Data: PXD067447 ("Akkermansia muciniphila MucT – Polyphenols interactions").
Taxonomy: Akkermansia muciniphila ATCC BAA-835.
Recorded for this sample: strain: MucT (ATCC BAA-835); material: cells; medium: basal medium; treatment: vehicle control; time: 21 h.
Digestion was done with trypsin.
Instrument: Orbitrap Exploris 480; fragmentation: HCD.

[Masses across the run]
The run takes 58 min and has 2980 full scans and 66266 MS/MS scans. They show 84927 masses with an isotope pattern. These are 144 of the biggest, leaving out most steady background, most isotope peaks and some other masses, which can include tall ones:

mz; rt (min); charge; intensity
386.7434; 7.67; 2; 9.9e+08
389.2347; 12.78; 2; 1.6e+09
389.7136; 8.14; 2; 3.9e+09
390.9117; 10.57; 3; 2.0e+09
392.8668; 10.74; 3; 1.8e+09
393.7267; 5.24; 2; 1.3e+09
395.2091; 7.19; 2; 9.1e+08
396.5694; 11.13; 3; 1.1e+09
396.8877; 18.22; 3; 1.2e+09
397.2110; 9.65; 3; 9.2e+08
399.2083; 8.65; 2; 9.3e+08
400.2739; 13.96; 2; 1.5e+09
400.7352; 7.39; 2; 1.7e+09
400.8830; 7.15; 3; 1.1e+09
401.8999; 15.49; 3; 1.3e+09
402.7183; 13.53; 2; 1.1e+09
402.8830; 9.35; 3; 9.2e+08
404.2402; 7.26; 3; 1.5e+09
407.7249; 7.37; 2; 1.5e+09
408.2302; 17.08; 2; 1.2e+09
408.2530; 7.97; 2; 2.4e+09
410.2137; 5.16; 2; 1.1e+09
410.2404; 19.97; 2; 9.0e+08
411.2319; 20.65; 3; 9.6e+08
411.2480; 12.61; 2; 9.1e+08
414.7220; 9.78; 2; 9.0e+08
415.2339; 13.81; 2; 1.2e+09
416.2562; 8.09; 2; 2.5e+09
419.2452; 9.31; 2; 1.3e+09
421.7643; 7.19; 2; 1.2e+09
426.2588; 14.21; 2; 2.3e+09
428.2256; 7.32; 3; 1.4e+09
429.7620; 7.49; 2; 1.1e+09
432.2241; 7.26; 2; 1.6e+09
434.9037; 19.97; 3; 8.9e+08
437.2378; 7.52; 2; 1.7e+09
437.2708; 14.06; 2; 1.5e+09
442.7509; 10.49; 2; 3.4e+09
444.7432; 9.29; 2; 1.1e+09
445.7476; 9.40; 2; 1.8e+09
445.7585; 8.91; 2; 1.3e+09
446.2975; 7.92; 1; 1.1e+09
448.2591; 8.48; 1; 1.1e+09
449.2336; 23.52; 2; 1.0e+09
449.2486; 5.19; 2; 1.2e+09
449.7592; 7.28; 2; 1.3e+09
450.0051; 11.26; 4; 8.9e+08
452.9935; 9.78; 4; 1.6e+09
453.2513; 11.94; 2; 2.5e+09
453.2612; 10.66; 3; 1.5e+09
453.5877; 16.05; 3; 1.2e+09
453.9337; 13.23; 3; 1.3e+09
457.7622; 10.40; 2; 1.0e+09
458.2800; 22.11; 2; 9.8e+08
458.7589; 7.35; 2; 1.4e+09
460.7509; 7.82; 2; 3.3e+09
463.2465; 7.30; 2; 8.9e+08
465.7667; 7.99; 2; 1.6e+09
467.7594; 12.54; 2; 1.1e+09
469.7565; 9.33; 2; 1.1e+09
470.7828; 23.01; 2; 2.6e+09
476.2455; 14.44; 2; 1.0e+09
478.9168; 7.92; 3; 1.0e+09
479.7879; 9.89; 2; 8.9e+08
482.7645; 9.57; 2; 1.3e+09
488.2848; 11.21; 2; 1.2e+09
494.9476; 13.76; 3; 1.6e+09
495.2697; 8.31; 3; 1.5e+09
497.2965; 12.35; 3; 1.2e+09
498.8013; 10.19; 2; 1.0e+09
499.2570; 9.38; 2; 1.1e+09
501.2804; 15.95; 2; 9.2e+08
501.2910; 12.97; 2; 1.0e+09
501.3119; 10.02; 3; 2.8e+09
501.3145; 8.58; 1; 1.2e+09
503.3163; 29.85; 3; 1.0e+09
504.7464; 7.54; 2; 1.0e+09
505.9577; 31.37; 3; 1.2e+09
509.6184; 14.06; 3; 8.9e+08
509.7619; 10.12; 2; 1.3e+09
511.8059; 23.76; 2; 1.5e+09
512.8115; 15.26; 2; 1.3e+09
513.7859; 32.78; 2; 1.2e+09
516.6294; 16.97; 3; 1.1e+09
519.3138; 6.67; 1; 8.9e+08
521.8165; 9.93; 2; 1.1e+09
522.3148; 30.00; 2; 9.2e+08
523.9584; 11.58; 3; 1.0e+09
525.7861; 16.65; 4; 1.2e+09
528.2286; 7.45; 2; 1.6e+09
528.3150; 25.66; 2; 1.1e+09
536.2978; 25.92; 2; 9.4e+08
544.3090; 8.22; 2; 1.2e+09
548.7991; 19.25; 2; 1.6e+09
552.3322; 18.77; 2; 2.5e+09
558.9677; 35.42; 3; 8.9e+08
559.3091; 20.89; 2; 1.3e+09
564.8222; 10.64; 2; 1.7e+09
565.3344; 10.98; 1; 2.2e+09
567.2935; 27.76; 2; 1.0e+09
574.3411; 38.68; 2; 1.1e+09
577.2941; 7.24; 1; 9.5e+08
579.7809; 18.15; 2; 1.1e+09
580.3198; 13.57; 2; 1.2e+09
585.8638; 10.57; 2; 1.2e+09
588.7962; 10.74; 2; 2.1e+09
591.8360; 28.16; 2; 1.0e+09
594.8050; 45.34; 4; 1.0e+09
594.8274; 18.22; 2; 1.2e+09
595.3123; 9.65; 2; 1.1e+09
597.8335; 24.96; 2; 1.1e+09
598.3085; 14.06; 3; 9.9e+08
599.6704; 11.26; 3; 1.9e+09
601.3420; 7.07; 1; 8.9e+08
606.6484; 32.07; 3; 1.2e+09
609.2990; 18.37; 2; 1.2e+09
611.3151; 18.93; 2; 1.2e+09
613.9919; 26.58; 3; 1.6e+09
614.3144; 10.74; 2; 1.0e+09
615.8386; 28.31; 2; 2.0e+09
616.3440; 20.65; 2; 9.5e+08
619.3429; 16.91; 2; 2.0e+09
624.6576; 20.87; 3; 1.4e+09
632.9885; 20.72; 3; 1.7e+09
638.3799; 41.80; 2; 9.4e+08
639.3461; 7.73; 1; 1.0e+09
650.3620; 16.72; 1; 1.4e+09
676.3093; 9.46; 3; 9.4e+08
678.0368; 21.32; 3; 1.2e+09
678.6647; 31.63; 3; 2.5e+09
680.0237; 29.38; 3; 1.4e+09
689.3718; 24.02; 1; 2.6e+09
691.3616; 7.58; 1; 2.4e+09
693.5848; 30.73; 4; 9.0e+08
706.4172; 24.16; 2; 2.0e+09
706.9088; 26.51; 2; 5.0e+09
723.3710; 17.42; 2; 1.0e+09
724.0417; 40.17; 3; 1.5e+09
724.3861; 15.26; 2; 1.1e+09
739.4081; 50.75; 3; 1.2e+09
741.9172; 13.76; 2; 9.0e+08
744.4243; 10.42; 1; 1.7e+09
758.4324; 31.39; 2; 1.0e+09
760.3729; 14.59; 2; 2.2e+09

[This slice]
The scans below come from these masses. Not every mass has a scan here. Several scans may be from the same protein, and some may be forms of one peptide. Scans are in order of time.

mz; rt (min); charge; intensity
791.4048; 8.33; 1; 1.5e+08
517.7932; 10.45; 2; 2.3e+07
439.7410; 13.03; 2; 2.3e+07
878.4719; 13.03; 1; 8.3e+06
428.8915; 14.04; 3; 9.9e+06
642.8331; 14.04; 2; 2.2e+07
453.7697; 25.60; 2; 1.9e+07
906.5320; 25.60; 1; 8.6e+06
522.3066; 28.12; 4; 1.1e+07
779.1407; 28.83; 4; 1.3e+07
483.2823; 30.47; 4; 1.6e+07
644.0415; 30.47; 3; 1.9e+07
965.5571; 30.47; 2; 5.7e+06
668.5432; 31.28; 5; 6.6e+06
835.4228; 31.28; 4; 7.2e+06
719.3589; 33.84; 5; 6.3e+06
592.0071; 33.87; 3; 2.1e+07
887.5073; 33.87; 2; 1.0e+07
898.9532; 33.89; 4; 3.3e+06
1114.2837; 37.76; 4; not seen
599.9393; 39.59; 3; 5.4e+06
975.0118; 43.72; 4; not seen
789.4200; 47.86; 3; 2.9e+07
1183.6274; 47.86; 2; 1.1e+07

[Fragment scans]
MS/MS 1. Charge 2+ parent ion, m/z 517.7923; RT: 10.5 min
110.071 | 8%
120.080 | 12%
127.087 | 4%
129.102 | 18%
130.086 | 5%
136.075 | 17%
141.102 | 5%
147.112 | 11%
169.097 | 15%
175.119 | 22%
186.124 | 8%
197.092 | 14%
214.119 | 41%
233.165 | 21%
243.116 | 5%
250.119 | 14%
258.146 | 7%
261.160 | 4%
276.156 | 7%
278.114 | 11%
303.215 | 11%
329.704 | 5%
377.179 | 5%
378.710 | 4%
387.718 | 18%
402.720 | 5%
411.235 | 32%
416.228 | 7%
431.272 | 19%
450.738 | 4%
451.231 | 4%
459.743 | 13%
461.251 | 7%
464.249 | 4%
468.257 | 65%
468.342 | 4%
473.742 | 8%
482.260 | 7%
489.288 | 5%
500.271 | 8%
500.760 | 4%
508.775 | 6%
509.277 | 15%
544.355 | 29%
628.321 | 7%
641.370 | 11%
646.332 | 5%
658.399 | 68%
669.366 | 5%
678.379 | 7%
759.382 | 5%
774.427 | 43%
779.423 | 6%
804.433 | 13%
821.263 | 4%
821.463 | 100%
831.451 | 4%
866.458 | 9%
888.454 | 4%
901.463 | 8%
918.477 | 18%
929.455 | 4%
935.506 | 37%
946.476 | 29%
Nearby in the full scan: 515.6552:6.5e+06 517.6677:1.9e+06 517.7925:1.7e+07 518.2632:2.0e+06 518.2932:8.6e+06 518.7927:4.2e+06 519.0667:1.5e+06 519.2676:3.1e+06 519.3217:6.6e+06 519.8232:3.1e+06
Marked peaks: 175.12: y1 +R, 303.22: y2 +K, 431.27: y3 +Q, 544.36: y4 +L, 658.40: y5 +N, 329.70: y5^2, 821.46: y6 +Y, 411.24: y6^2, 935.51: y7 +N, 468.26: y7^2, 214.12: b2 +VN, 377.18: b3 +Y, 641.37: y5-NH3, 804.43: y6-NH3, 402.72: y6-NH3^2, 918.48: y7-NH3, 459.74: y7-NH3^2, 197.09: b2-NH3, 186.12: a2, 509.28: precursor-NH3^2, 250.12: int NY-CO, 278.11: int NY, 136.08: immonium Y
Suggested sequence: VNYNLQKR (99%)
Source protein: Lipoprotein (Amuc_1486, B2UL35)
Likely co-fragmented peptide: APSTTITTSR, 2+, precursor 517.78. Ions: 169.10: b2, 464.25: y4, 678.38: y6, 779.42: y7, 866.46: y8

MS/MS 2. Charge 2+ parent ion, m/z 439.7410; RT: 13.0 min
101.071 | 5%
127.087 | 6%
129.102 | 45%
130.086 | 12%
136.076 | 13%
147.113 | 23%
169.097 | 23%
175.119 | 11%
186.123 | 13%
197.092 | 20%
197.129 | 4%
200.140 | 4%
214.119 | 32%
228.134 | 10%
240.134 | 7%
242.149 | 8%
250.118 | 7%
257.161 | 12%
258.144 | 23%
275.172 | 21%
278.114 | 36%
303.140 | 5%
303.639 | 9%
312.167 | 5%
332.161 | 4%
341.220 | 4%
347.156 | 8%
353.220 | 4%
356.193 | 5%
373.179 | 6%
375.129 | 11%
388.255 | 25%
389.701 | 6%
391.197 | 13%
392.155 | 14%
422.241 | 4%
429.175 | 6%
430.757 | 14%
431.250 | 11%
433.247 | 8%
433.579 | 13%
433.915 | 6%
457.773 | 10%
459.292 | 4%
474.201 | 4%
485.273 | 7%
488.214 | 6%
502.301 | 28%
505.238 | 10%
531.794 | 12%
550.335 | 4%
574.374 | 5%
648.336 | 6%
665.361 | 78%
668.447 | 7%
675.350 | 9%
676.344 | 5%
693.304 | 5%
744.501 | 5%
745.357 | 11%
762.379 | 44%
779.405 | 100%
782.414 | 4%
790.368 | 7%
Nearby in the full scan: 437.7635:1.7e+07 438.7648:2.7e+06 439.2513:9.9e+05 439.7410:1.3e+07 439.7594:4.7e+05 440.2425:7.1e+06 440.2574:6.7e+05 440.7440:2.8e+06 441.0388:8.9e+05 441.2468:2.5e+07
Compared with scan 1, the neutral mass is about 156.10 Da lighter. Recurring here: that scan's b2. Moved by the same mass: scan 1's y2 to 147.11 (y1 here), y3 to 275.17 (y2 here), y4 to 388.26 (y3 here), y5 to 502.30 (y4 here), y6 to 665.36 (y5 here).
Marked peaks: 147.11: y1 +K, 275.17: y2 +Q, 388.26: y3 +L, 502.30: y4 +N, 665.36: y5 +Y, 779.41: y6 +N, 214.12: b2 +VN, 129.10: y1-H2O, 130.09: y1-NH3, 257.16: y2-H2O, 258.14: y2-NH3, 485.27: y4-NH3, 648.34: y5-NH3, 762.38: y6-NH3, 197.09: b2-NH3, 474.20: b4-NH3, 186.12: a2, 200.14: int NL-CO, 228.13: int NL, 242.15: int LQ, 250.12: int NY-CO, 278.11: int NY, 356.19: int NLQ, 391.20: int YNL, 392.16: int NYN, 505.24: int NYNL, 101.07: immonium Q, 136.08: immonium Y
Suggested sequence: VNYNLQK (99%)
Source protein: Lipoprotein (Amuc_1486, B2UL35)

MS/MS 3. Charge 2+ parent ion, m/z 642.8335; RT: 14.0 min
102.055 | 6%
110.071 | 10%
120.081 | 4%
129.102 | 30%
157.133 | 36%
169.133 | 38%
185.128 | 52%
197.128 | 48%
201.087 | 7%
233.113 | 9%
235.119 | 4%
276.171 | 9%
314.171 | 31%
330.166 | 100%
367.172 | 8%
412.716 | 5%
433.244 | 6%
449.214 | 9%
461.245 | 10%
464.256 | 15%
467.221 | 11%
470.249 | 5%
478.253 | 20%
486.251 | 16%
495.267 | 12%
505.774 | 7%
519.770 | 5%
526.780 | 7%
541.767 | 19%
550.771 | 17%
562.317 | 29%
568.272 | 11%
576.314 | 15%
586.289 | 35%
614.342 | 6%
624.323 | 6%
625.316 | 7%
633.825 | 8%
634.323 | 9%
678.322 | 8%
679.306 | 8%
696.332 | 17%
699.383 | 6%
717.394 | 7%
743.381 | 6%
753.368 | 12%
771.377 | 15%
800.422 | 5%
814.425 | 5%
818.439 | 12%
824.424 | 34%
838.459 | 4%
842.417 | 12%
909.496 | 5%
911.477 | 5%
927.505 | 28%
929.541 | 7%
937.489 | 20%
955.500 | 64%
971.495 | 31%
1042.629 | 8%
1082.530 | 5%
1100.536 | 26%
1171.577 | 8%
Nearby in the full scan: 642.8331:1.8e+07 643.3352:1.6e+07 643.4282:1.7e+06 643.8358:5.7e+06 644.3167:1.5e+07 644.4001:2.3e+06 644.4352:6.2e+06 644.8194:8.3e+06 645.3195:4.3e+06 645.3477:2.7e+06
Marked peaks: 233.11: y2 +VD, 330.17: y3 +P, 467.22: y4 +H, 568.27: y5 +T, 696.33: y6 +Q, 824.42: y7 +K, 412.72: y7^2, 971.50: y8 +F, 486.25: y8^2, 1100.54: y9 +E, 550.77: y9^2, 1171.58: y10 +A, 586.29: y10^2, 185.13: b2 +LA, 314.17: b3 +E, 717.39: b6 +FKQ, 818.44: b7 +T, 955.50: b8 +H, 478.25: b8^2, 526.78: b9^2 +P, 576.31: b10^2 +V, 449.21: y4-H2O, 678.32: y6-H2O, 679.31: y6-NH3, 1082.53: y9-H2O, 541.77: y9-H2O^2, 699.38: b6-H2O, 800.42: b7-H2O, 937.49: b8-H2O, 157.13: a2, 927.51: a8, 633.83: precursor-H2O^2, 634.32: precursor-NH3^2, 169.13: int PV-CO, 197.13: int PV, 201.09: int AE, 235.12: int HP, 276.17: int FK, 367.17: int QTH, 495.27: int KQTH, 102.06: immonium E, 110.07: immonium H, 120.08: immonium F
Suggested sequence: LAEFKQTHPVD (99%)
Source protein: Lipoprotein (Amuc_1486, B2UL35)

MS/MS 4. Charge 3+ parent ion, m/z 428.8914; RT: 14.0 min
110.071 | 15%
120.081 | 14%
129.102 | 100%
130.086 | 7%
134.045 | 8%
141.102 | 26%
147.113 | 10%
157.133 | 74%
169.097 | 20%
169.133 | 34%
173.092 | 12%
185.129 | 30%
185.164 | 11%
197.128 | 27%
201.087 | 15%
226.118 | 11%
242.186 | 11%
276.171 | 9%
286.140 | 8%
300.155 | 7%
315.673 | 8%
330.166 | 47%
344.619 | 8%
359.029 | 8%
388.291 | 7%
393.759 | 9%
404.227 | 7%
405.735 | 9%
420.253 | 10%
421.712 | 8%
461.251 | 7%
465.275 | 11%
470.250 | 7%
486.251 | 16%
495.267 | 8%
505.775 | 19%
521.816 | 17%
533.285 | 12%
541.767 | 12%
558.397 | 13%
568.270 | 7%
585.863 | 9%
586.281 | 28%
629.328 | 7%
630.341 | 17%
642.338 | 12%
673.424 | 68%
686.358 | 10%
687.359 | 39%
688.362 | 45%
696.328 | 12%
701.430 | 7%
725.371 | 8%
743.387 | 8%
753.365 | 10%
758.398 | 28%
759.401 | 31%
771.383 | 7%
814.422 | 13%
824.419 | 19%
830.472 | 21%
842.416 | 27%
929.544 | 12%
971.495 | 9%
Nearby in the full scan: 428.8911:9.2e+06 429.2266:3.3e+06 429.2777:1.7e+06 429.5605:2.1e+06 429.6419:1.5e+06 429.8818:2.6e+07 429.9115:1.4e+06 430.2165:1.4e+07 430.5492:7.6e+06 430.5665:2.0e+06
Same neutral mass as scan 3, at another charge and at about the same time. The peaks in common include scan 3's b2, y3, y5, y6, y7, y8 and y8^2.
Marked peaks: 134.05: y1 +D, 330.17: y3 +PV, 568.27: y5 +TH, 696.33: y6 +Q, 824.42: y7 +K, 971.50: y8 +F, 486.25: y8^2, 185.13: b2 +LA, 541.77: y9-H2O^2, 157.13: a2, 404.23: int FKQ, 495.27: int KQTH, 110.07: immonium H, 120.08: immonium F
Suggested sequence: LAEFKQTHPVD (99%)
Source protein: Lipoprotein (Amuc_1486, B2UL35)
Likely co-fragmented peptide: ALDAVLKK, 2+, precursor 429.28. Ions: 147.11: y1, 300.16: b3, 388.29: y3, 558.40: y5, 673.42: y6

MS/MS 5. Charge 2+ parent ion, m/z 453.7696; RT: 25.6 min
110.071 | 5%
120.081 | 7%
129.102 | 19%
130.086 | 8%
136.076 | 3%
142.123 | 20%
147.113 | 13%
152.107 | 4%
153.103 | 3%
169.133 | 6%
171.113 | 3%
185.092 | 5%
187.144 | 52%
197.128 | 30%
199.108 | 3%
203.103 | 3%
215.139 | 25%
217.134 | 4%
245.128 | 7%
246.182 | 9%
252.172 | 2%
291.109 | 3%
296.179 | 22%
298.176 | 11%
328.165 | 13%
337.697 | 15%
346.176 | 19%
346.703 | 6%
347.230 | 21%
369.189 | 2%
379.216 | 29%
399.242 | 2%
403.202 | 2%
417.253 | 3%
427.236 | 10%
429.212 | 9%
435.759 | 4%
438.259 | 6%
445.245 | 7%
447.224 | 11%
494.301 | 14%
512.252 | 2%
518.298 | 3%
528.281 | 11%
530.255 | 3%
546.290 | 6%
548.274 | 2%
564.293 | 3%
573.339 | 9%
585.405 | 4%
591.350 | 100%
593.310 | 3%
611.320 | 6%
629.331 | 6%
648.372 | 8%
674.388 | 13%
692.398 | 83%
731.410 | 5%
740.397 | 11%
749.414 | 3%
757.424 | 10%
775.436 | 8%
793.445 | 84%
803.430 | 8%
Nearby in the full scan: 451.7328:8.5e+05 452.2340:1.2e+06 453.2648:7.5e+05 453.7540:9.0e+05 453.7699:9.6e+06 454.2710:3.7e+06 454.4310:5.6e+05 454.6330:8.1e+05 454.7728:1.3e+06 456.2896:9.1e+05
Marked peaks: 147.11: y1 +K, 246.18: y2 +V, 347.23: y3 +T, 494.30: y4 +F, 591.35: y5 +P, 296.18: y5^2, 692.40: y6 +T, 346.70: y6^2, 793.45: y7 +T, 215.14: b2 +IT, 129.10: y1-H2O, 130.09: y1-NH3, 573.34: y5-H2O, 674.39: y6-H2O, 337.70: y6-H2O^2, 775.44: y7-H2O, 197.13: b2-H2O, 298.18: b3-H2O, 187.14: a2, 171.11: int TP-CO, 185.09: int TT-H2O, 199.11: int TP, 203.10: int TT, 217.13: int PF-CO, 245.13: int PF, 328.17: int TPF-H2O, 346.18: int TPF, 445.25: int PFTV, 447.22: int TTPF, 120.08: immonium F
Suggested sequence: ITTPFTVK (99%)
Source protein: Lipoprotein (Amuc_1486, B2UL35)

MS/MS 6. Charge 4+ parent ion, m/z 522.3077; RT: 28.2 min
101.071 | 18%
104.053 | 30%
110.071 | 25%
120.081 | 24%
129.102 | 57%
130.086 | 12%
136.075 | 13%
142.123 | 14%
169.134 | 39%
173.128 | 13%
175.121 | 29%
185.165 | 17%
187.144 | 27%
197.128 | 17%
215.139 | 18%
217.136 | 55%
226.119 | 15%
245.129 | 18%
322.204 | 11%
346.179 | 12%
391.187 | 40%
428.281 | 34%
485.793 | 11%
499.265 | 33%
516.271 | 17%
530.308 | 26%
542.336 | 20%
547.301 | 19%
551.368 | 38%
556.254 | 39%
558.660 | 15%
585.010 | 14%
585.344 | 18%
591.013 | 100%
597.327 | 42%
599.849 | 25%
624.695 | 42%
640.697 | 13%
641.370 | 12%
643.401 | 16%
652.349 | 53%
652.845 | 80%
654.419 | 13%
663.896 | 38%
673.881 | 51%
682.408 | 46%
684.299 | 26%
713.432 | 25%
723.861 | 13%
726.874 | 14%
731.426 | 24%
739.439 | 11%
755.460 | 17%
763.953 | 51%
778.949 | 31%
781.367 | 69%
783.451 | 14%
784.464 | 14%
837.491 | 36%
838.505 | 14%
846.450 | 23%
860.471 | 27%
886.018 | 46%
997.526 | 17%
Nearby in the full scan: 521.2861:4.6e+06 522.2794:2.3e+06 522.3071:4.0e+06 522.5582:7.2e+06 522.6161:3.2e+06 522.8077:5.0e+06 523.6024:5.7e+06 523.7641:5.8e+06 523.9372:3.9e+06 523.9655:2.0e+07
Marked peaks: 175.12: y1 +R, 643.40: y5, 322.20: y5^2, 428.28: y7^2 +VL, 485.79: y8^2 +D, 542.34: y9^2 +I, 599.85: y10^2 +D, 663.90: y11^2 +K, 713.43: y12^2 +V, 763.95: y13^2 +T, 837.49: y14^2 +F, 558.66: y14^3, 886.02: y15^2 +P, 591.01: y15^3, 624.70: y16^3 +T, 215.14: b2 +IT, 197.13: b2-H2O, 187.14: a2, 346.18: int TPF, 120.08: immonium F
Suggested sequence: ITTPFTVKDIDVLPSKRR (99%)
Source protein: Lipoprotein (Amuc_1486, B2UL35)

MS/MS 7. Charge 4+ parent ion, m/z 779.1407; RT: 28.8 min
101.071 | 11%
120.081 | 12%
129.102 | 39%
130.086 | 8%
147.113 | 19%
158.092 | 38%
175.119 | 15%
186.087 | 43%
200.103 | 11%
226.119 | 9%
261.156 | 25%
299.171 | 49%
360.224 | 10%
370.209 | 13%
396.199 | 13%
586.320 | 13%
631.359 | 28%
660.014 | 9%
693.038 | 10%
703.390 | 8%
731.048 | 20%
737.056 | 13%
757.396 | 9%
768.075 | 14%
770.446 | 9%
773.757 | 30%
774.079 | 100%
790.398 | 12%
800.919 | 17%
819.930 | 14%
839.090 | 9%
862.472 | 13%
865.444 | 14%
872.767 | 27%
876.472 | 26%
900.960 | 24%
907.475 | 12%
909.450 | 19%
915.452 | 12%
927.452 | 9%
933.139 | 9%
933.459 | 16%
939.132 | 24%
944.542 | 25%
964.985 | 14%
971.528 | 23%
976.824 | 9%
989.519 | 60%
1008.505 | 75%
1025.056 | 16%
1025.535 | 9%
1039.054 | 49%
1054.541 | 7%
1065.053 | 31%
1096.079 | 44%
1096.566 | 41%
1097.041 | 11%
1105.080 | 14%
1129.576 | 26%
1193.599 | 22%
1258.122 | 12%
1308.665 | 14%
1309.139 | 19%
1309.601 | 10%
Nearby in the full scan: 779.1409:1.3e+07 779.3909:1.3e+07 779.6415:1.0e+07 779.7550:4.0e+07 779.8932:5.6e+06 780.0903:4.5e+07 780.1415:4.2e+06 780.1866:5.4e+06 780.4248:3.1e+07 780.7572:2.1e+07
Marked peaks: 175.12: y1 +R, 631.36: y10^2, 757.40: y12^2 +HD, 800.92: y13^2 +S, 865.44: y14^2 +E, 900.96: y15^2 +A, 964.99: y16^2 +Q, 1008.51: y17^2 +S, 1065.05: y18^2 +I, 1129.58: y19^2 +E, 1193.60: y20^2 +Q, 1258.12: y21^2 +E, 839.09: y21^3, 872.77: y22^3 +T, 915.45: y23^3 +Q, 939.13: y24^3 +A, 976.82: y25^3 +L, 186.09: b2 +NA, 299.17: b3 +L, 370.21: b4 +A, 158.09: a2, 101.07: immonium Q
Suggested sequence: NALAQTEQEISQAESHDARVNYNLQKR (99%)
Source protein: Lipoprotein (Amuc_1486, B2UL35)

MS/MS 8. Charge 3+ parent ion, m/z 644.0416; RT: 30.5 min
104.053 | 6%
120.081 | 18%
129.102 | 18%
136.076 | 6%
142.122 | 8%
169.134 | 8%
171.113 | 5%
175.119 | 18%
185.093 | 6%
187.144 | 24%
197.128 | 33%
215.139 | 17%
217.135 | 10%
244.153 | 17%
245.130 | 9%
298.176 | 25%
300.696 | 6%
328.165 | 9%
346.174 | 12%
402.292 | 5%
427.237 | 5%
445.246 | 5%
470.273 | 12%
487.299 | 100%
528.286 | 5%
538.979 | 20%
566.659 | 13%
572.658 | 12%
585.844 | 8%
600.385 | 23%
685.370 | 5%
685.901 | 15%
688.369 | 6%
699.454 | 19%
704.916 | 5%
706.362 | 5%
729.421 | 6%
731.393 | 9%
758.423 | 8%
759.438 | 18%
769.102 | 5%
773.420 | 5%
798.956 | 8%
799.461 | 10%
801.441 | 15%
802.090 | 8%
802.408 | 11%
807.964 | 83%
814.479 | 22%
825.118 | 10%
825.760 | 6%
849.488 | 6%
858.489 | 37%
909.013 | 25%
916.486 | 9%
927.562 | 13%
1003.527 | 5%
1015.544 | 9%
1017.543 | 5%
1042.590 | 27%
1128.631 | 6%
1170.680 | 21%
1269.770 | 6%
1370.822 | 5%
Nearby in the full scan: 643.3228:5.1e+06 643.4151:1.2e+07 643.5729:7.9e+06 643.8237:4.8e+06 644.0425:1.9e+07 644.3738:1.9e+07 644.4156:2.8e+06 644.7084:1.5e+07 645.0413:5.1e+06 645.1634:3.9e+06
Against scan 6, this peptide measures about 156.10 Da lighter. Recurring here: that scan's b2 and y1. Moved by the same mass, divided by the ion's charge: that scan's y5 to 487.30 (y4 here), y5^2 to 244.15 (y4^2 here), y11^2 to 585.84 (y10^2 here), y13^2 to 685.90 (y12^2 here), y14^2 to 759.44 (y13^2 here).
Marked peaks: 175.12: y1 +R, 487.30: y4 +PSK, 244.15: y4^2, 600.39: y5 +L, 300.70: y5^2, 699.45: y6 +V, 814.48: y7 +D, 927.56: y8 +I, 1042.59: y9 +D, 1170.68: y10 +K, 585.84: y10^2, 685.90: y12^2 +TV, 759.44: y13^2 +F, 807.96: y14^2 +P, 538.98: y14^3, 858.49: y15^2 +T, 572.66: y15^3, 909.01: y16^2 +T, 215.14: b2 +IT, 470.27: y4-NH3, 798.96: y14-H2O^2, 849.49: y15-H2O^2, 197.13: b2-H2O, 298.18: b3-H2O, 187.14: a2, 185.09: int PS, 217.14: int PF-CO, 245.13: int PF, 328.17: int TPF-H2O, 346.17: int TPF, 445.25: int PFTV, 688.37: int PFTVKD, 120.08: immonium F, 799.46: y14-H2O^2 13C
Suggested sequence: ITTPFTVKDIDVLPSKR (99%)
Source protein: Lipoprotein (Amuc_1486, B2UL35)

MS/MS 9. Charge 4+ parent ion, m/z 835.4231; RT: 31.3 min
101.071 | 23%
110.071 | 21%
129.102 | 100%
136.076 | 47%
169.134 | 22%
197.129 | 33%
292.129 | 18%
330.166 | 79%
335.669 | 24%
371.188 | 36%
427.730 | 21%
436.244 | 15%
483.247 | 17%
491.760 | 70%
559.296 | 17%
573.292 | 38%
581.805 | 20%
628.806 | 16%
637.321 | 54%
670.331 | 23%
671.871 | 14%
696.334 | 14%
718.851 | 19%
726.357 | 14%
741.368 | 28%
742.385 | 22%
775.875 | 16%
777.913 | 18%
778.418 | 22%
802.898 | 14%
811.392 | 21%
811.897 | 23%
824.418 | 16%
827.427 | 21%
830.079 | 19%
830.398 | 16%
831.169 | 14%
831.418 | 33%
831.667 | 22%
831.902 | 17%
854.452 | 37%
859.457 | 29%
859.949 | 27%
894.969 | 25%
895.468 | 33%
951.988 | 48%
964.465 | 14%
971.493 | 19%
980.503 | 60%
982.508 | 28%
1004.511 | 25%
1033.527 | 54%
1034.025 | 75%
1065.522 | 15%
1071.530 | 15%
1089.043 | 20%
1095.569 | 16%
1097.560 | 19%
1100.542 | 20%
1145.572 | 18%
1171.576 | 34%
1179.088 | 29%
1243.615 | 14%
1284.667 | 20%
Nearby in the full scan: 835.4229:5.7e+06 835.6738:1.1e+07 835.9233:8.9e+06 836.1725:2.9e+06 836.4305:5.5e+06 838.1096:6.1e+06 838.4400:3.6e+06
Relative to scan 3, this peptide measures about 2054.01 Da heavier. Shared peaks include that scan's y3, y6, y7, y8, y9 and y10.
Marked peaks: 330.17: y3 +PVD, 696.33: y6 +QTH, 824.42: y7 +K, 971.49: y8 +F, 1100.54: y9 +E, 1171.58: y10 +A, 1284.67: y11 +L, 777.91: y14^2 +AAK, 859.46: y15^2 +Y, 894.97: y16^2 +A, 951.99: y17^2 +N, 1033.53: y18^2 +Y, 1097.56: y19^2 +Q, 1179.09: y20^2 +Y, 670.33: b5, 335.67: b5^2, 741.37: b6 +A, 371.19: b6^2, 854.45: b7 +L, 427.73: b7^2, 982.51: b8 +Q, 491.76: b8^2, 1145.57: b9 +Y, 573.29: b9^2, 637.32: b10^2 +Q, 718.85: b11^2 +Y, 775.88: b12^2 +N, 811.39: b13^2 +A, 1089.04: y19-NH3^2, 483.25: b8-NH3^2, 628.81: b10-NH3^2, 831.17: precursor-NH3^4, 169.13: int PV-CO, 197.13: int PV, 292.13: int QY, 101.07: immonium Q, 110.07: immonium H, 136.08: immonium Y, 778.42: y14^2 13C, 811.90: b13^2 13C, 831.42: precursor-NH3^4 13C, 831.67: precursor-NH3^4 13C2, 895.47: y16^2 13C, 1034.03: y18^2 13C
Suggested sequence: KQEFHALQYQYNAYAAKLAEFKQTHPVD (99%)
Source protein: Lipoprotein (Amuc_1486, B2UL35)

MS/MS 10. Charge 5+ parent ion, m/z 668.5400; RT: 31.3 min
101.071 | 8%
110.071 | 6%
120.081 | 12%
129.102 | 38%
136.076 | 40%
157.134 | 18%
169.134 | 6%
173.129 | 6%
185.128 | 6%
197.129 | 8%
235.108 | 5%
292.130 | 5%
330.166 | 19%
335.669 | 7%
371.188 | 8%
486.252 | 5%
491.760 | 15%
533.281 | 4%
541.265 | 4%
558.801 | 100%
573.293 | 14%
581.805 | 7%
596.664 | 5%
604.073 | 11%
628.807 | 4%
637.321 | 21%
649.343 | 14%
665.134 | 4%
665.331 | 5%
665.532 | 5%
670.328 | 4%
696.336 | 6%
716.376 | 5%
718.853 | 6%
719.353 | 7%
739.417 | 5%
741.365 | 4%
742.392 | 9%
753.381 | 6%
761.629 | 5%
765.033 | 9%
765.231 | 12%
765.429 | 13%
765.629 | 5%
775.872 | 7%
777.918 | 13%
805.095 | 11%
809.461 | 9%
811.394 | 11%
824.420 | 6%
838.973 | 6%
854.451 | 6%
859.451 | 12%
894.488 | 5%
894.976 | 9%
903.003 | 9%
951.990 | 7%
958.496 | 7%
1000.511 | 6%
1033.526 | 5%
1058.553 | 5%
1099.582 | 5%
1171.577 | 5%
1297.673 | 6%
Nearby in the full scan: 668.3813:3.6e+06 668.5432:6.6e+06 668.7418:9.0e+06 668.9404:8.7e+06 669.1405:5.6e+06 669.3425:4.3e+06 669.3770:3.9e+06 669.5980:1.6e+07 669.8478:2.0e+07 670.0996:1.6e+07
The same neutral mass as scan 9, at another charge and at about the same time. Shared peaks include scan 9's y6, y7, y10, y14^2, y15^2, y16^2, y17^2 and y18^2.
Marked peaks: 330.17: y3 +PVD, 696.34: y6 +QTH, 824.42: y7 +K, 486.25: y8^2 +F, 1171.58: y10 +AE, 777.92: y14^2, 859.45: y15^2 +Y, 894.98: y16^2 +A, 951.99: y17^2 +N, 1033.53: y18^2 +Y, 670.33: b5, 335.67: b5^2, 741.37: b6 +A, 371.19: b6^2, 854.45: b7 +L, 491.76: b8^2 +Q, 573.29: b9^2 +Y, 637.32: b10^2 +Q, 718.85: b11^2 +Y, 775.87: b12^2 +N, 811.39: b13^2 +A, 541.27: b13^3, 120.08: b2-H2O^2, 628.81: b10-NH3^2, 665.13: precursor-NH3^5, 157.13: int AL-CO, 169.13: int PV-CO, 185.13: int AL, 197.13: int PV, 235.11: int AY, 292.13: int QY, 101.07: immonium Q, 110.07: immonium H, 136.08: immonium Y, 665.33: precursor-NH3^5 13C, 665.53: precursor-NH3^5 13C2, 719.35: b11^2 13C
Suggested sequence: KQEFHALQYQYNAYAAKLAEFKQTHPVD (99%)
Source protein: Lipoprotein (Amuc_1486, B2UL35)

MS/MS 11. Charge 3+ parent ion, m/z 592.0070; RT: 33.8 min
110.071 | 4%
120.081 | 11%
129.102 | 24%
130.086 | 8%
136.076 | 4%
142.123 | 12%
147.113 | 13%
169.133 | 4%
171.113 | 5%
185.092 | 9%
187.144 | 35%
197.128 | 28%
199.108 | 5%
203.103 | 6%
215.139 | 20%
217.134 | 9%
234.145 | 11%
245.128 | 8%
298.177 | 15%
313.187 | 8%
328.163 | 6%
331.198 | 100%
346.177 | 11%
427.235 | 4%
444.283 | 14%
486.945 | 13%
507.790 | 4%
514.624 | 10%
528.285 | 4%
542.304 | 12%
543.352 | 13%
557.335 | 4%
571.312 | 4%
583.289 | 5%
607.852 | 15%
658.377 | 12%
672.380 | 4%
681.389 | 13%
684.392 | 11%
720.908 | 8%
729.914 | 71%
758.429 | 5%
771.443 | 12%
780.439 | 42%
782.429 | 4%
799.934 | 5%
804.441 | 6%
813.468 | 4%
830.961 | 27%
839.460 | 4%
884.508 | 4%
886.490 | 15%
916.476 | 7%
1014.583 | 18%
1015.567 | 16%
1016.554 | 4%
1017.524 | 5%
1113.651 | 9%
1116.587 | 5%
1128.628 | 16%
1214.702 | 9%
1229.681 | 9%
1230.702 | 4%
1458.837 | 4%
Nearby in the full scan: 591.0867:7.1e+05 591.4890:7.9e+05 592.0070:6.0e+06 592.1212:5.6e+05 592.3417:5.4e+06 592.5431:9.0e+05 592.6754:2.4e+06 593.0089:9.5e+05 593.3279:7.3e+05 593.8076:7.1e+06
Relative to scan 8, this peptide measures about 156.10 Da lighter. Recurring here: that scan's b2. Shifted by that mass: that scan's y4 to 331.20 (y3 here), y5 to 444.28 (y4 here), y6 to 543.35 (y5 here), y7 to 658.38 (y6 here), y9 to 886.49 (y8 here).
Marked peaks: 147.11: y1 +K, 234.15: y2 +S, 331.20: y3 +P, 444.28: y4 +L, 543.35: y5 +V, 658.38: y6 +D, 886.49: y8 +DI, 1014.58: y9 +K, 507.79: y9^2, 1113.65: y10 +V, 557.34: y10^2, 1214.70: y11 +T, 607.85: y11^2, 681.39: y12^2 +F, 729.91: y13^2 +P, 486.95: y13^3, 780.44: y14^2 +T, 830.96: y15^2 +T, 215.14: b2 +IT, 129.10: y1-H2O, 130.09: y1-NH3, 313.19: y3-H2O, 672.38: y12-H2O^2, 720.91: y13-H2O^2, 197.13: b2-H2O, 298.18: b3-H2O, 187.14: a2, 171.11: int TP-CO, 185.09: int PS, 199.11: int TP, 203.10: int TT, 217.13: int PF-CO, 245.13: int PF, 328.16: int TPF-H2O, 346.18: int TPF, 120.08: immonium F
Suggested sequence: ITTPFTVKDIDVLPSK (99%)
Source protein: Lipoprotein (Amuc_1486, B2UL35)

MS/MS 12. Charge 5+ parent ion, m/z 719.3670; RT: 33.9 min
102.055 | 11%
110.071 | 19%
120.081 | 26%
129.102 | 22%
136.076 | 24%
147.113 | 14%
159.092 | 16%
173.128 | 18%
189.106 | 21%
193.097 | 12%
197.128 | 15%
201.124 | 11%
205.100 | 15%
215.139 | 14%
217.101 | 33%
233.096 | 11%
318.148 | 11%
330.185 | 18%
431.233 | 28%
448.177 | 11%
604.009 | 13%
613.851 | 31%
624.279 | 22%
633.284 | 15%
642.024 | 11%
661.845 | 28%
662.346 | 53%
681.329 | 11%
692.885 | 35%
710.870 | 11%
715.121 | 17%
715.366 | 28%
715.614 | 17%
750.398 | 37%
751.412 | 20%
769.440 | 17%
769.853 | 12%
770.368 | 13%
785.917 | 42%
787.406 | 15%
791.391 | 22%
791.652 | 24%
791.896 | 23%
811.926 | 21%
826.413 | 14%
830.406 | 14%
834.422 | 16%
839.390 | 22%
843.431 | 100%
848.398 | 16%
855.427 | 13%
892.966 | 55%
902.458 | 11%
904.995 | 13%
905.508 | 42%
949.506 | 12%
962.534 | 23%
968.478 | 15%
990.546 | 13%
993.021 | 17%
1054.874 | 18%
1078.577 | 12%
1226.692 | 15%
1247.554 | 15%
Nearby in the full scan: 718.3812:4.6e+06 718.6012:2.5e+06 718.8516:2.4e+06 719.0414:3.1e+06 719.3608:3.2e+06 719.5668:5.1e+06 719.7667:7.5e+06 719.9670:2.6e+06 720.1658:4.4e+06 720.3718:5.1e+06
Marked peaks: 147.11: y1 +K, 1226.69: y10, 613.85: y10^2, 692.89: y12^2 +GT, 750.40: y13^2 +D, 785.92: y14^2 +A, 843.43: y15^2 +D, 892.97: y16^2 +V, 949.51: y17^2 +I, 993.02: y18^2 +S, 662.35: y18^3, 217.10: b2 +IC, 330.19: b3 +L, 431.23: b4 +T, 848.40: b16^2, 129.10: y1-H2O, 834.42: y15-H2O^2, 839.39: b16-H2O^2, 189.11: a2, 173.13: int LS-CO, 197.13: int LT-H2O, 201.12: int LS, 215.14: int LT, 318.15: int CLT, 102.06: immonium E, 110.07: immonium H
Suggested sequence: ICLTPEDEGTHELGLSIVDADGTPLDKERMPIK (90%)
Source protein: Uncharacterized protein (Amuc_0362, B2UMZ5)

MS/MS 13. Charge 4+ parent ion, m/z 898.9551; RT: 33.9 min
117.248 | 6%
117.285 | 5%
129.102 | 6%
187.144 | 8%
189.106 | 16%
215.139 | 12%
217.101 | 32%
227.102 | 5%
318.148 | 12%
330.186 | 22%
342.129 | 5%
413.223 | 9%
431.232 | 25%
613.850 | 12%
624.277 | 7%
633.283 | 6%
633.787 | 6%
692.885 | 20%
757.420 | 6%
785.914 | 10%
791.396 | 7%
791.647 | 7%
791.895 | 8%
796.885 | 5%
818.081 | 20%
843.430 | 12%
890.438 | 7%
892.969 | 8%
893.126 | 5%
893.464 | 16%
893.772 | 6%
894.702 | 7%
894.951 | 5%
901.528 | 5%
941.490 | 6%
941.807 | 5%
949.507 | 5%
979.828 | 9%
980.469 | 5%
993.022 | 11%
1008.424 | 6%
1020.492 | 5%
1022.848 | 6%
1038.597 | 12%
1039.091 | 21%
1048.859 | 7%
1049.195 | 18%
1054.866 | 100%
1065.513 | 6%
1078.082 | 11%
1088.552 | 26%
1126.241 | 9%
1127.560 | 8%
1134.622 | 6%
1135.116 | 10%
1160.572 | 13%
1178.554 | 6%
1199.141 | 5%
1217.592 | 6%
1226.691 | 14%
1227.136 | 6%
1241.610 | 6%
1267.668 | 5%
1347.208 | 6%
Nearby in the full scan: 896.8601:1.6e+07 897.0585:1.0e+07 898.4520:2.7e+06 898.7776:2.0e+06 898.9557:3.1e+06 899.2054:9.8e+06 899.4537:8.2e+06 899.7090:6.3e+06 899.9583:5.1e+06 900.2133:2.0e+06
Same neutral mass as scan 12, at another charge and at about the same time. Shared peaks include that scan's y10, y10^2, y12^2, y14^2, y15^2, y16^2, y17^2 and y18^2.
Marked peaks: 901.53: y7, 1226.69: y10 +PLD, 613.85: y10^2, 692.89: y12^2 +GT, 785.91: y14^2 +AD, 843.43: y15^2 +D, 892.97: y16^2 +V, 949.51: y17^2 +I, 993.02: y18^2 +S, 1078.08: y20^2 +GL, 1134.62: y21^2 +L, 1199.14: y22^2 +E, 1267.67: y23^2 +H, 1054.87: y29^3, 1088.55: y30^3 +T, 1126.24: y31^3 +L, 1160.57: y32^3 +C, 217.10: b2 +IC, 330.19: b3 +L, 431.23: b4 +T, 129.10: y1-H2O, 413.22: b4-H2O, 189.11: a2, 894.70: precursor-NH3^4, 187.14: int LT-CO, 215.14: int LT, 227.10: int PE, 318.15: int CLT, 342.13: int PED, 893.46: y16^2 13C, 894.95: precursor-NH3^4 13C, 1135.12: y21^2 13C
Suggested sequence: ICLTPEDEGTHELGLSIVDADGTPLDKERMPIK (99%)
Source protein: Uncharacterized protein (Amuc_0362, B2UMZ5)

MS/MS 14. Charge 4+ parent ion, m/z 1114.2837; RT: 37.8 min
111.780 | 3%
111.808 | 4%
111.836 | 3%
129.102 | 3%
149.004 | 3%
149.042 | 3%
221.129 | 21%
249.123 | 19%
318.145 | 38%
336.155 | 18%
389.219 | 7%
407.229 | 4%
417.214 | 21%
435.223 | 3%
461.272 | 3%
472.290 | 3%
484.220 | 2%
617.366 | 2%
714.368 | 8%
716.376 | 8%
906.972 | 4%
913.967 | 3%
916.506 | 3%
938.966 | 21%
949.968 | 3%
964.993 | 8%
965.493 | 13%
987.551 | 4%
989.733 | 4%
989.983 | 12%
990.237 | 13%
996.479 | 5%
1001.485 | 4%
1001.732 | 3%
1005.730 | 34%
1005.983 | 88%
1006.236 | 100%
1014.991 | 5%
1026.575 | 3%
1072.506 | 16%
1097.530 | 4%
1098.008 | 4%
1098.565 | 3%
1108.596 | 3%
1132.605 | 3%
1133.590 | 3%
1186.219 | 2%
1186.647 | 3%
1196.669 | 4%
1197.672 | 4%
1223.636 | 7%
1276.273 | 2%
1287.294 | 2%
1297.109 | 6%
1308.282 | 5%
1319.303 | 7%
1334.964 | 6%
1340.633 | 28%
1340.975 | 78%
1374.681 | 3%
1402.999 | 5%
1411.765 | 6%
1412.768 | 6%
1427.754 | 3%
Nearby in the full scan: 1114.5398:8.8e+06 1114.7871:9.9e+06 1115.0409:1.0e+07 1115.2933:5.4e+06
Marked peaks: nothing assigned
Suggested sequence: no peptide assigned

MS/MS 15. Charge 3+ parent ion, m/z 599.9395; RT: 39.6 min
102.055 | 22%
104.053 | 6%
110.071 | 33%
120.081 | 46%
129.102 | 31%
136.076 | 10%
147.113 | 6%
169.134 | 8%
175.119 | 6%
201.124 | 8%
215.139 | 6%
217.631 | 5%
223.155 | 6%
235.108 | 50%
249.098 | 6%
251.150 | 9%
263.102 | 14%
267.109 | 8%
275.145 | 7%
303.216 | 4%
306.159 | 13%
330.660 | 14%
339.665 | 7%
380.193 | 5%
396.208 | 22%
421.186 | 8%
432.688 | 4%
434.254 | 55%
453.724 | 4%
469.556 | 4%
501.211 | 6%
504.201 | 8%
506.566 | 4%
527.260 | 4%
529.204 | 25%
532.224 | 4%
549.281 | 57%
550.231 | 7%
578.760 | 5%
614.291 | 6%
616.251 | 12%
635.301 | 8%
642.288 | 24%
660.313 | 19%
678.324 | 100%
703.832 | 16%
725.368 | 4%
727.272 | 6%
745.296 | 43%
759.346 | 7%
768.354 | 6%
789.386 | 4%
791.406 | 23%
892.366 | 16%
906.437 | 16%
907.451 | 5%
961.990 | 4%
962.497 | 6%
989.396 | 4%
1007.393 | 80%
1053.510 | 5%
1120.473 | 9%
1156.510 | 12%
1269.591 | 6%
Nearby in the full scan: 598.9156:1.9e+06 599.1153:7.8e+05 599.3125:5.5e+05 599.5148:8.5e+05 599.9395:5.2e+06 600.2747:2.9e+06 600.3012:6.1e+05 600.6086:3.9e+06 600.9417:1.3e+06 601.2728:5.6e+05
Marked peaks: 147.11: y1 +K, 303.22: y2 +R, 434.25: y3 +M, 217.63: y3^2, 549.28: y4 +D, 275.15: y4^2, 678.32: y5 +E, 339.67: y5^2, 791.41: y6 +I, 396.21: y6^2, 906.44: y7 +D, 453.72: y7^2, 1053.51: y8 +F, 527.26: y8^2, 1156.51: y9 +C, 578.76: y9^2, 1269.59: y10 +L, 635.30: y10^2, 703.83: y11^2 +H, 469.56: y11^3, 768.35: y12^2 +E, 263.10: b2 +DF, 529.20: b4 +EH, 642.29: b5 +L, 745.30: b6 +C, 892.37: b7 +F, 1007.39: b8 +D, 504.20: b8^2, 1120.47: b9 +I, 129.10: y1-H2O, 660.31: y5-H2O, 330.66: y5-H2O^2, 759.35: y12-H2O^2, 616.25: b10-H2O^2, 235.11: a2, 501.21: a4, 614.29: a5, 223.16: int HL-CO, 249.10: int EH-H2O, 251.15: int HL, 267.11: int EH, 380.19: int EHL, 102.06: immonium E, 104.05: immonium M, 110.07: immonium H, 120.08: immonium F
Suggested sequence: DFEHLCFDIEDMRK (99%)
Source protein: Lipoprotein (Amuc_1486, B2UL35)

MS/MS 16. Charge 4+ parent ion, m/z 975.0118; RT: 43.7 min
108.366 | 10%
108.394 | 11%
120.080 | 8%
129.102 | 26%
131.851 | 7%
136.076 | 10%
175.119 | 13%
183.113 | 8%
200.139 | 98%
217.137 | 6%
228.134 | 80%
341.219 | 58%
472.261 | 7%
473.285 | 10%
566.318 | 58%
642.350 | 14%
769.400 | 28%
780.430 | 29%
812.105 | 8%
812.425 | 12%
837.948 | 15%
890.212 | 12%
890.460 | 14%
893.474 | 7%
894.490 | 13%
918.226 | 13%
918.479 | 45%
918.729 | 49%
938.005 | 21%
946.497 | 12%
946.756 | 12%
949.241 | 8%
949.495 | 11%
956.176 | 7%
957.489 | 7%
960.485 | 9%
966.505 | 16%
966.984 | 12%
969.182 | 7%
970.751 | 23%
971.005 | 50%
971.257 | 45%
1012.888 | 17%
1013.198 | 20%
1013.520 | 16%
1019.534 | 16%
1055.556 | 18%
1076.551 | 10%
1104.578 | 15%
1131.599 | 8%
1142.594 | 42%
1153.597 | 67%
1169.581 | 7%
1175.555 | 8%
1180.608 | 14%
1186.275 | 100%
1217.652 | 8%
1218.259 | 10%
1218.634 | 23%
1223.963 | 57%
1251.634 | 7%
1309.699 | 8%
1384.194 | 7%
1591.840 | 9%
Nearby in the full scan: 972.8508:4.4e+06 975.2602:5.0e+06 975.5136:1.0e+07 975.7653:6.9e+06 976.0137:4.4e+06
Marked peaks: 175.12: y1 +R, 473.29: y8^2, 566.32: y10^2 +GE, 780.43: y14^2, 837.95: y15^2 +D, 894.49: y16^2 +I, 938.01: y17^2 +S, 1019.53: y18^2 +Y, 1076.55: y19^2 +N, 1153.60: y21^2 +PG, 769.40: y21^3, 1217.65: y22^2 +K, 812.11: y22^3, 956.18: y25^3 +RFE, 1055.56: y28^3 +QGL, 1104.58: y29^3 +F, 1142.59: y30^3 +N, 1186.28: y31^3 +M, 1223.96: y32^3 +I, 918.23: y32^4, 946.50: y33^4 +L, 228.13: b2 +NL, 341.22: b3 +I, 472.26: b4 +M, 1591.84: b13, 1169.58: b20^2, 1013.52: b9-H2O, 200.14: a2, 970.75: precursor-NH3^4, 120.08: immonium F, 136.08: immonium Y, 918.48: y32^4 13C, 918.73: y32^4 13C2, 971.01: precursor-NH3^4 13C, 971.26: precursor-NH3^4 13C2
Suggested sequence: NLIMNFQGLRFEKPGNYSIDLTVDGELASRVPFR (99%)
Source protein: Uncharacterized protein (Amuc_0362, B2UMZ5)

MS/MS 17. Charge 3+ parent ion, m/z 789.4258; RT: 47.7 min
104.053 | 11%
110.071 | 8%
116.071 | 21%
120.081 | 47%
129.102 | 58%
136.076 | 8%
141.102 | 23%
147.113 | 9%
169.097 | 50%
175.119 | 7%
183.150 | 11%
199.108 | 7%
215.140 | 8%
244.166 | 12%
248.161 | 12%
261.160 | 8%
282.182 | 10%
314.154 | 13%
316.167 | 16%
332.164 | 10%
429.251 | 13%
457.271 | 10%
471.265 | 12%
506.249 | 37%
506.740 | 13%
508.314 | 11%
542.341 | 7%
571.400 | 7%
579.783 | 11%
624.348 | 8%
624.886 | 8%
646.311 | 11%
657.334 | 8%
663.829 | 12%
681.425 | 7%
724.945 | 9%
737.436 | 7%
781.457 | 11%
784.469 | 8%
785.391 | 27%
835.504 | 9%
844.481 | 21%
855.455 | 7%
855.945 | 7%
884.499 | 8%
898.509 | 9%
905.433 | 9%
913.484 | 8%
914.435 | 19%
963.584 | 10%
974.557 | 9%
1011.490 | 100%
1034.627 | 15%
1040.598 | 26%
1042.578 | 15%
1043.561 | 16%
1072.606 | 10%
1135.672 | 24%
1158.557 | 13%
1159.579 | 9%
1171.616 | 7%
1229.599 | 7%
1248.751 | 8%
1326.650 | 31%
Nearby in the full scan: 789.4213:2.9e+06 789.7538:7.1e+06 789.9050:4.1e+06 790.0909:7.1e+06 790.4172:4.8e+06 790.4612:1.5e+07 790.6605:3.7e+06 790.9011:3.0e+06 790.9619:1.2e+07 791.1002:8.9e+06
Marked peaks: 175.12: y1 +R, 657.33: y5, 785.39: y7 +GA, 914.44: y8 +E, 1011.49: y9 +P, 506.25: y9^2, 1158.56: y10 +F, 579.78: y10^2, 1229.60: y11 +A, 1326.65: y12 +P, 663.83: y12^2, 844.48: b7, 471.27: b8^2 +P, 1040.60: b9 +V, 855.46: b16^2, 141.10: int PA-CO, 169.10: int PA, 316.17: int PAF, 104.05: immonium M, 120.08: immonium F
Suggested sequence: MPIKINFPVPAFPEGASFFTR (90%)
Source protein: Uncharacterized protein (Amuc_0362, B2UMZ5)

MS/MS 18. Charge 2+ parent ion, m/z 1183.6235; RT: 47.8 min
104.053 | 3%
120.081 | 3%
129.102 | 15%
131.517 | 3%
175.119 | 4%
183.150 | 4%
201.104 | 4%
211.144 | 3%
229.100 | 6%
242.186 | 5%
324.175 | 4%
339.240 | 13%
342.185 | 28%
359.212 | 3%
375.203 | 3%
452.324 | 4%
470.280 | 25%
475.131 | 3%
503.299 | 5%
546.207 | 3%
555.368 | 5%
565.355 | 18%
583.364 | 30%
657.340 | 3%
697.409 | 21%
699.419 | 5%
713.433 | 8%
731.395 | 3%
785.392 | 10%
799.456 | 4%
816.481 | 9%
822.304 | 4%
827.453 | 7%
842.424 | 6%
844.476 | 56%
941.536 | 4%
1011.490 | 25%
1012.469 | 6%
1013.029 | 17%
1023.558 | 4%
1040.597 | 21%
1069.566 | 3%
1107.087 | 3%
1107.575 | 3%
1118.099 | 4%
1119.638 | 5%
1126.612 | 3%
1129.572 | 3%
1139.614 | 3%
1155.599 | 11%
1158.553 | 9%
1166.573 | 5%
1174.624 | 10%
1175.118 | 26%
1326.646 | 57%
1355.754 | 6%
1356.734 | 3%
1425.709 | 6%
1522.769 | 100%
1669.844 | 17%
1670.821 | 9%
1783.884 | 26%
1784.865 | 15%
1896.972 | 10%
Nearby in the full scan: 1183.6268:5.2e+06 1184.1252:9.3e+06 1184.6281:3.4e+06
The same neutral mass as scan 17, in a different charge state and at about the same time. Recurring here: scan 17's b7, b9, y1, y5, y7, y9, y10 and y12.
Marked peaks: 175.12: y1 +R, 657.34: y5, 785.39: y7 +GA, 1011.49: y9 +PE, 1158.55: y10 +F, 1326.65: y12 +PA, 1425.71: y13 +V, 1522.77: y14 +P, 1669.84: y15 +F, 1783.88: y16 +N, 1896.97: y17 +I, 1013.03: y18^2 +K, 1069.57: y19^2 +I, 1118.10: y20^2 +P, 229.10: b2 +MP, 342.19: b3 +I, 470.28: b4 +K, 583.36: b5 +I, 697.41: b6 +N, 844.48: b7 +F, 941.54: b8 +P, 1040.60: b9 +V, 1355.75: b12 +PAF, 324.18: b3-H2O, 565.36: b5-H2O, 827.45: b7-NH3, 1023.56: b9-NH3, 1119.64: b10-H2O, 201.10: a2, 555.37: a5, 816.48: a7, 1174.62: precursor-H2O^2, 1175.12: precursor-NH3^2, 183.15: int PI-CO, 211.14: int PI, 242.19: int IK, 339.24: int PIK, 375.20: int INF, 452.32: int PIKI, 503.30: int KINF, 713.43: int PIKINF, 104.05: immonium M, 120.08: immonium F
Suggested sequence: MPIKINFPVPAFPEGASFFTR (99%)
Source protein: Uncharacterized protein (Amuc_0362, B2UMZ5)

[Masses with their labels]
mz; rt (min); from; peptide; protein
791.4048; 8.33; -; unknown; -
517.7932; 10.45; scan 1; VNYNLQKR; Lipoprotein (B2UL35)
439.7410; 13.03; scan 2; VNYNLQK; Lipoprotein (B2UL35)
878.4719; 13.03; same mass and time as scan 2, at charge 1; VNYNLQK; Lipoprotein (B2UL35)
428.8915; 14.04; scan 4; LAEFKQTHPVD; Lipoprotein (B2UL35)
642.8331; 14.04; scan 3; LAEFKQTHPVD; Lipoprotein (B2UL35)
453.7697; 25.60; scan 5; ITTPFTVK; Lipoprotein (B2UL35)
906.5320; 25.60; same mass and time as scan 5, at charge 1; ITTPFTVK; Lipoprotein (B2UL35)
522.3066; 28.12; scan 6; ITTPFTVKDIDVLPSKRR; Lipoprotein (B2UL35)
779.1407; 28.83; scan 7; NALAQTEQEISQAESHDARVNYNLQKR; Lipoprotein (B2UL35)
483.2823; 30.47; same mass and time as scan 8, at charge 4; ITTPFTVKDIDVLPSKR; Lipoprotein (B2UL35)
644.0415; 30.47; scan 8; ITTPFTVKDIDVLPSKR; Lipoprotein (B2UL35)
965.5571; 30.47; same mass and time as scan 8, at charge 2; ITTPFTVKDIDVLPSKR; Lipoprotein (B2UL35)
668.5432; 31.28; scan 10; KQEFHALQYQYNAYAAKLAEFKQTHPVD; Lipoprotein (B2UL35)
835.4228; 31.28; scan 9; KQEFHALQYQYNAYAAKLAEFKQTHPVD; Lipoprotein (B2UL35)
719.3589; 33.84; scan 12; ICLTPEDEGTHELGLSIVDADGTPLDKERMPIK; Uncharacterized protein (B2UMZ5)
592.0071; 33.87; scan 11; ITTPFTVKDIDVLPSK; Lipoprotein (B2UL35)
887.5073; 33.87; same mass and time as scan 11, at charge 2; ITTPFTVKDIDVLPSK; Lipoprotein (B2UL35)
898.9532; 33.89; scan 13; ICLTPEDEGTHELGLSIVDADGTPLDKERMPIK; Uncharacterized protein (B2UMZ5)
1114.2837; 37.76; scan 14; unknown; -
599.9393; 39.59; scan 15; DFEHLCFDIEDMRK; Lipoprotein (B2UL35)
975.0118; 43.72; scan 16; NLIMNFQGLRFEKPGNYSIDLTVDGELASRVPFR; Uncharacterized protein (B2UMZ5)
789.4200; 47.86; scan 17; MPIKINFPVPAFPEGASFFTR; Uncharacterized protein (B2UMZ5)
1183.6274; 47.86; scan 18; MPIKINFPVPAFPEGASFFTR; Uncharacterized protein (B2UMZ5)

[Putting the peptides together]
- Scans 1, 2, 3, 4, 5, 6, 7, 8, 9, 10, 11 and 15: 10 peptides of Lipoprotein (Amuc_1486, B2UL35). These scans cover residues 56-82, 89-120 and 126-153 of its 153 residues.
- Scans 12, 13, 16, 17 and 18: 3 peptides of Uncharacterized protein (Amuc_0362, B2UMZ5). These scans cover residues 46-129 of its 140 residues.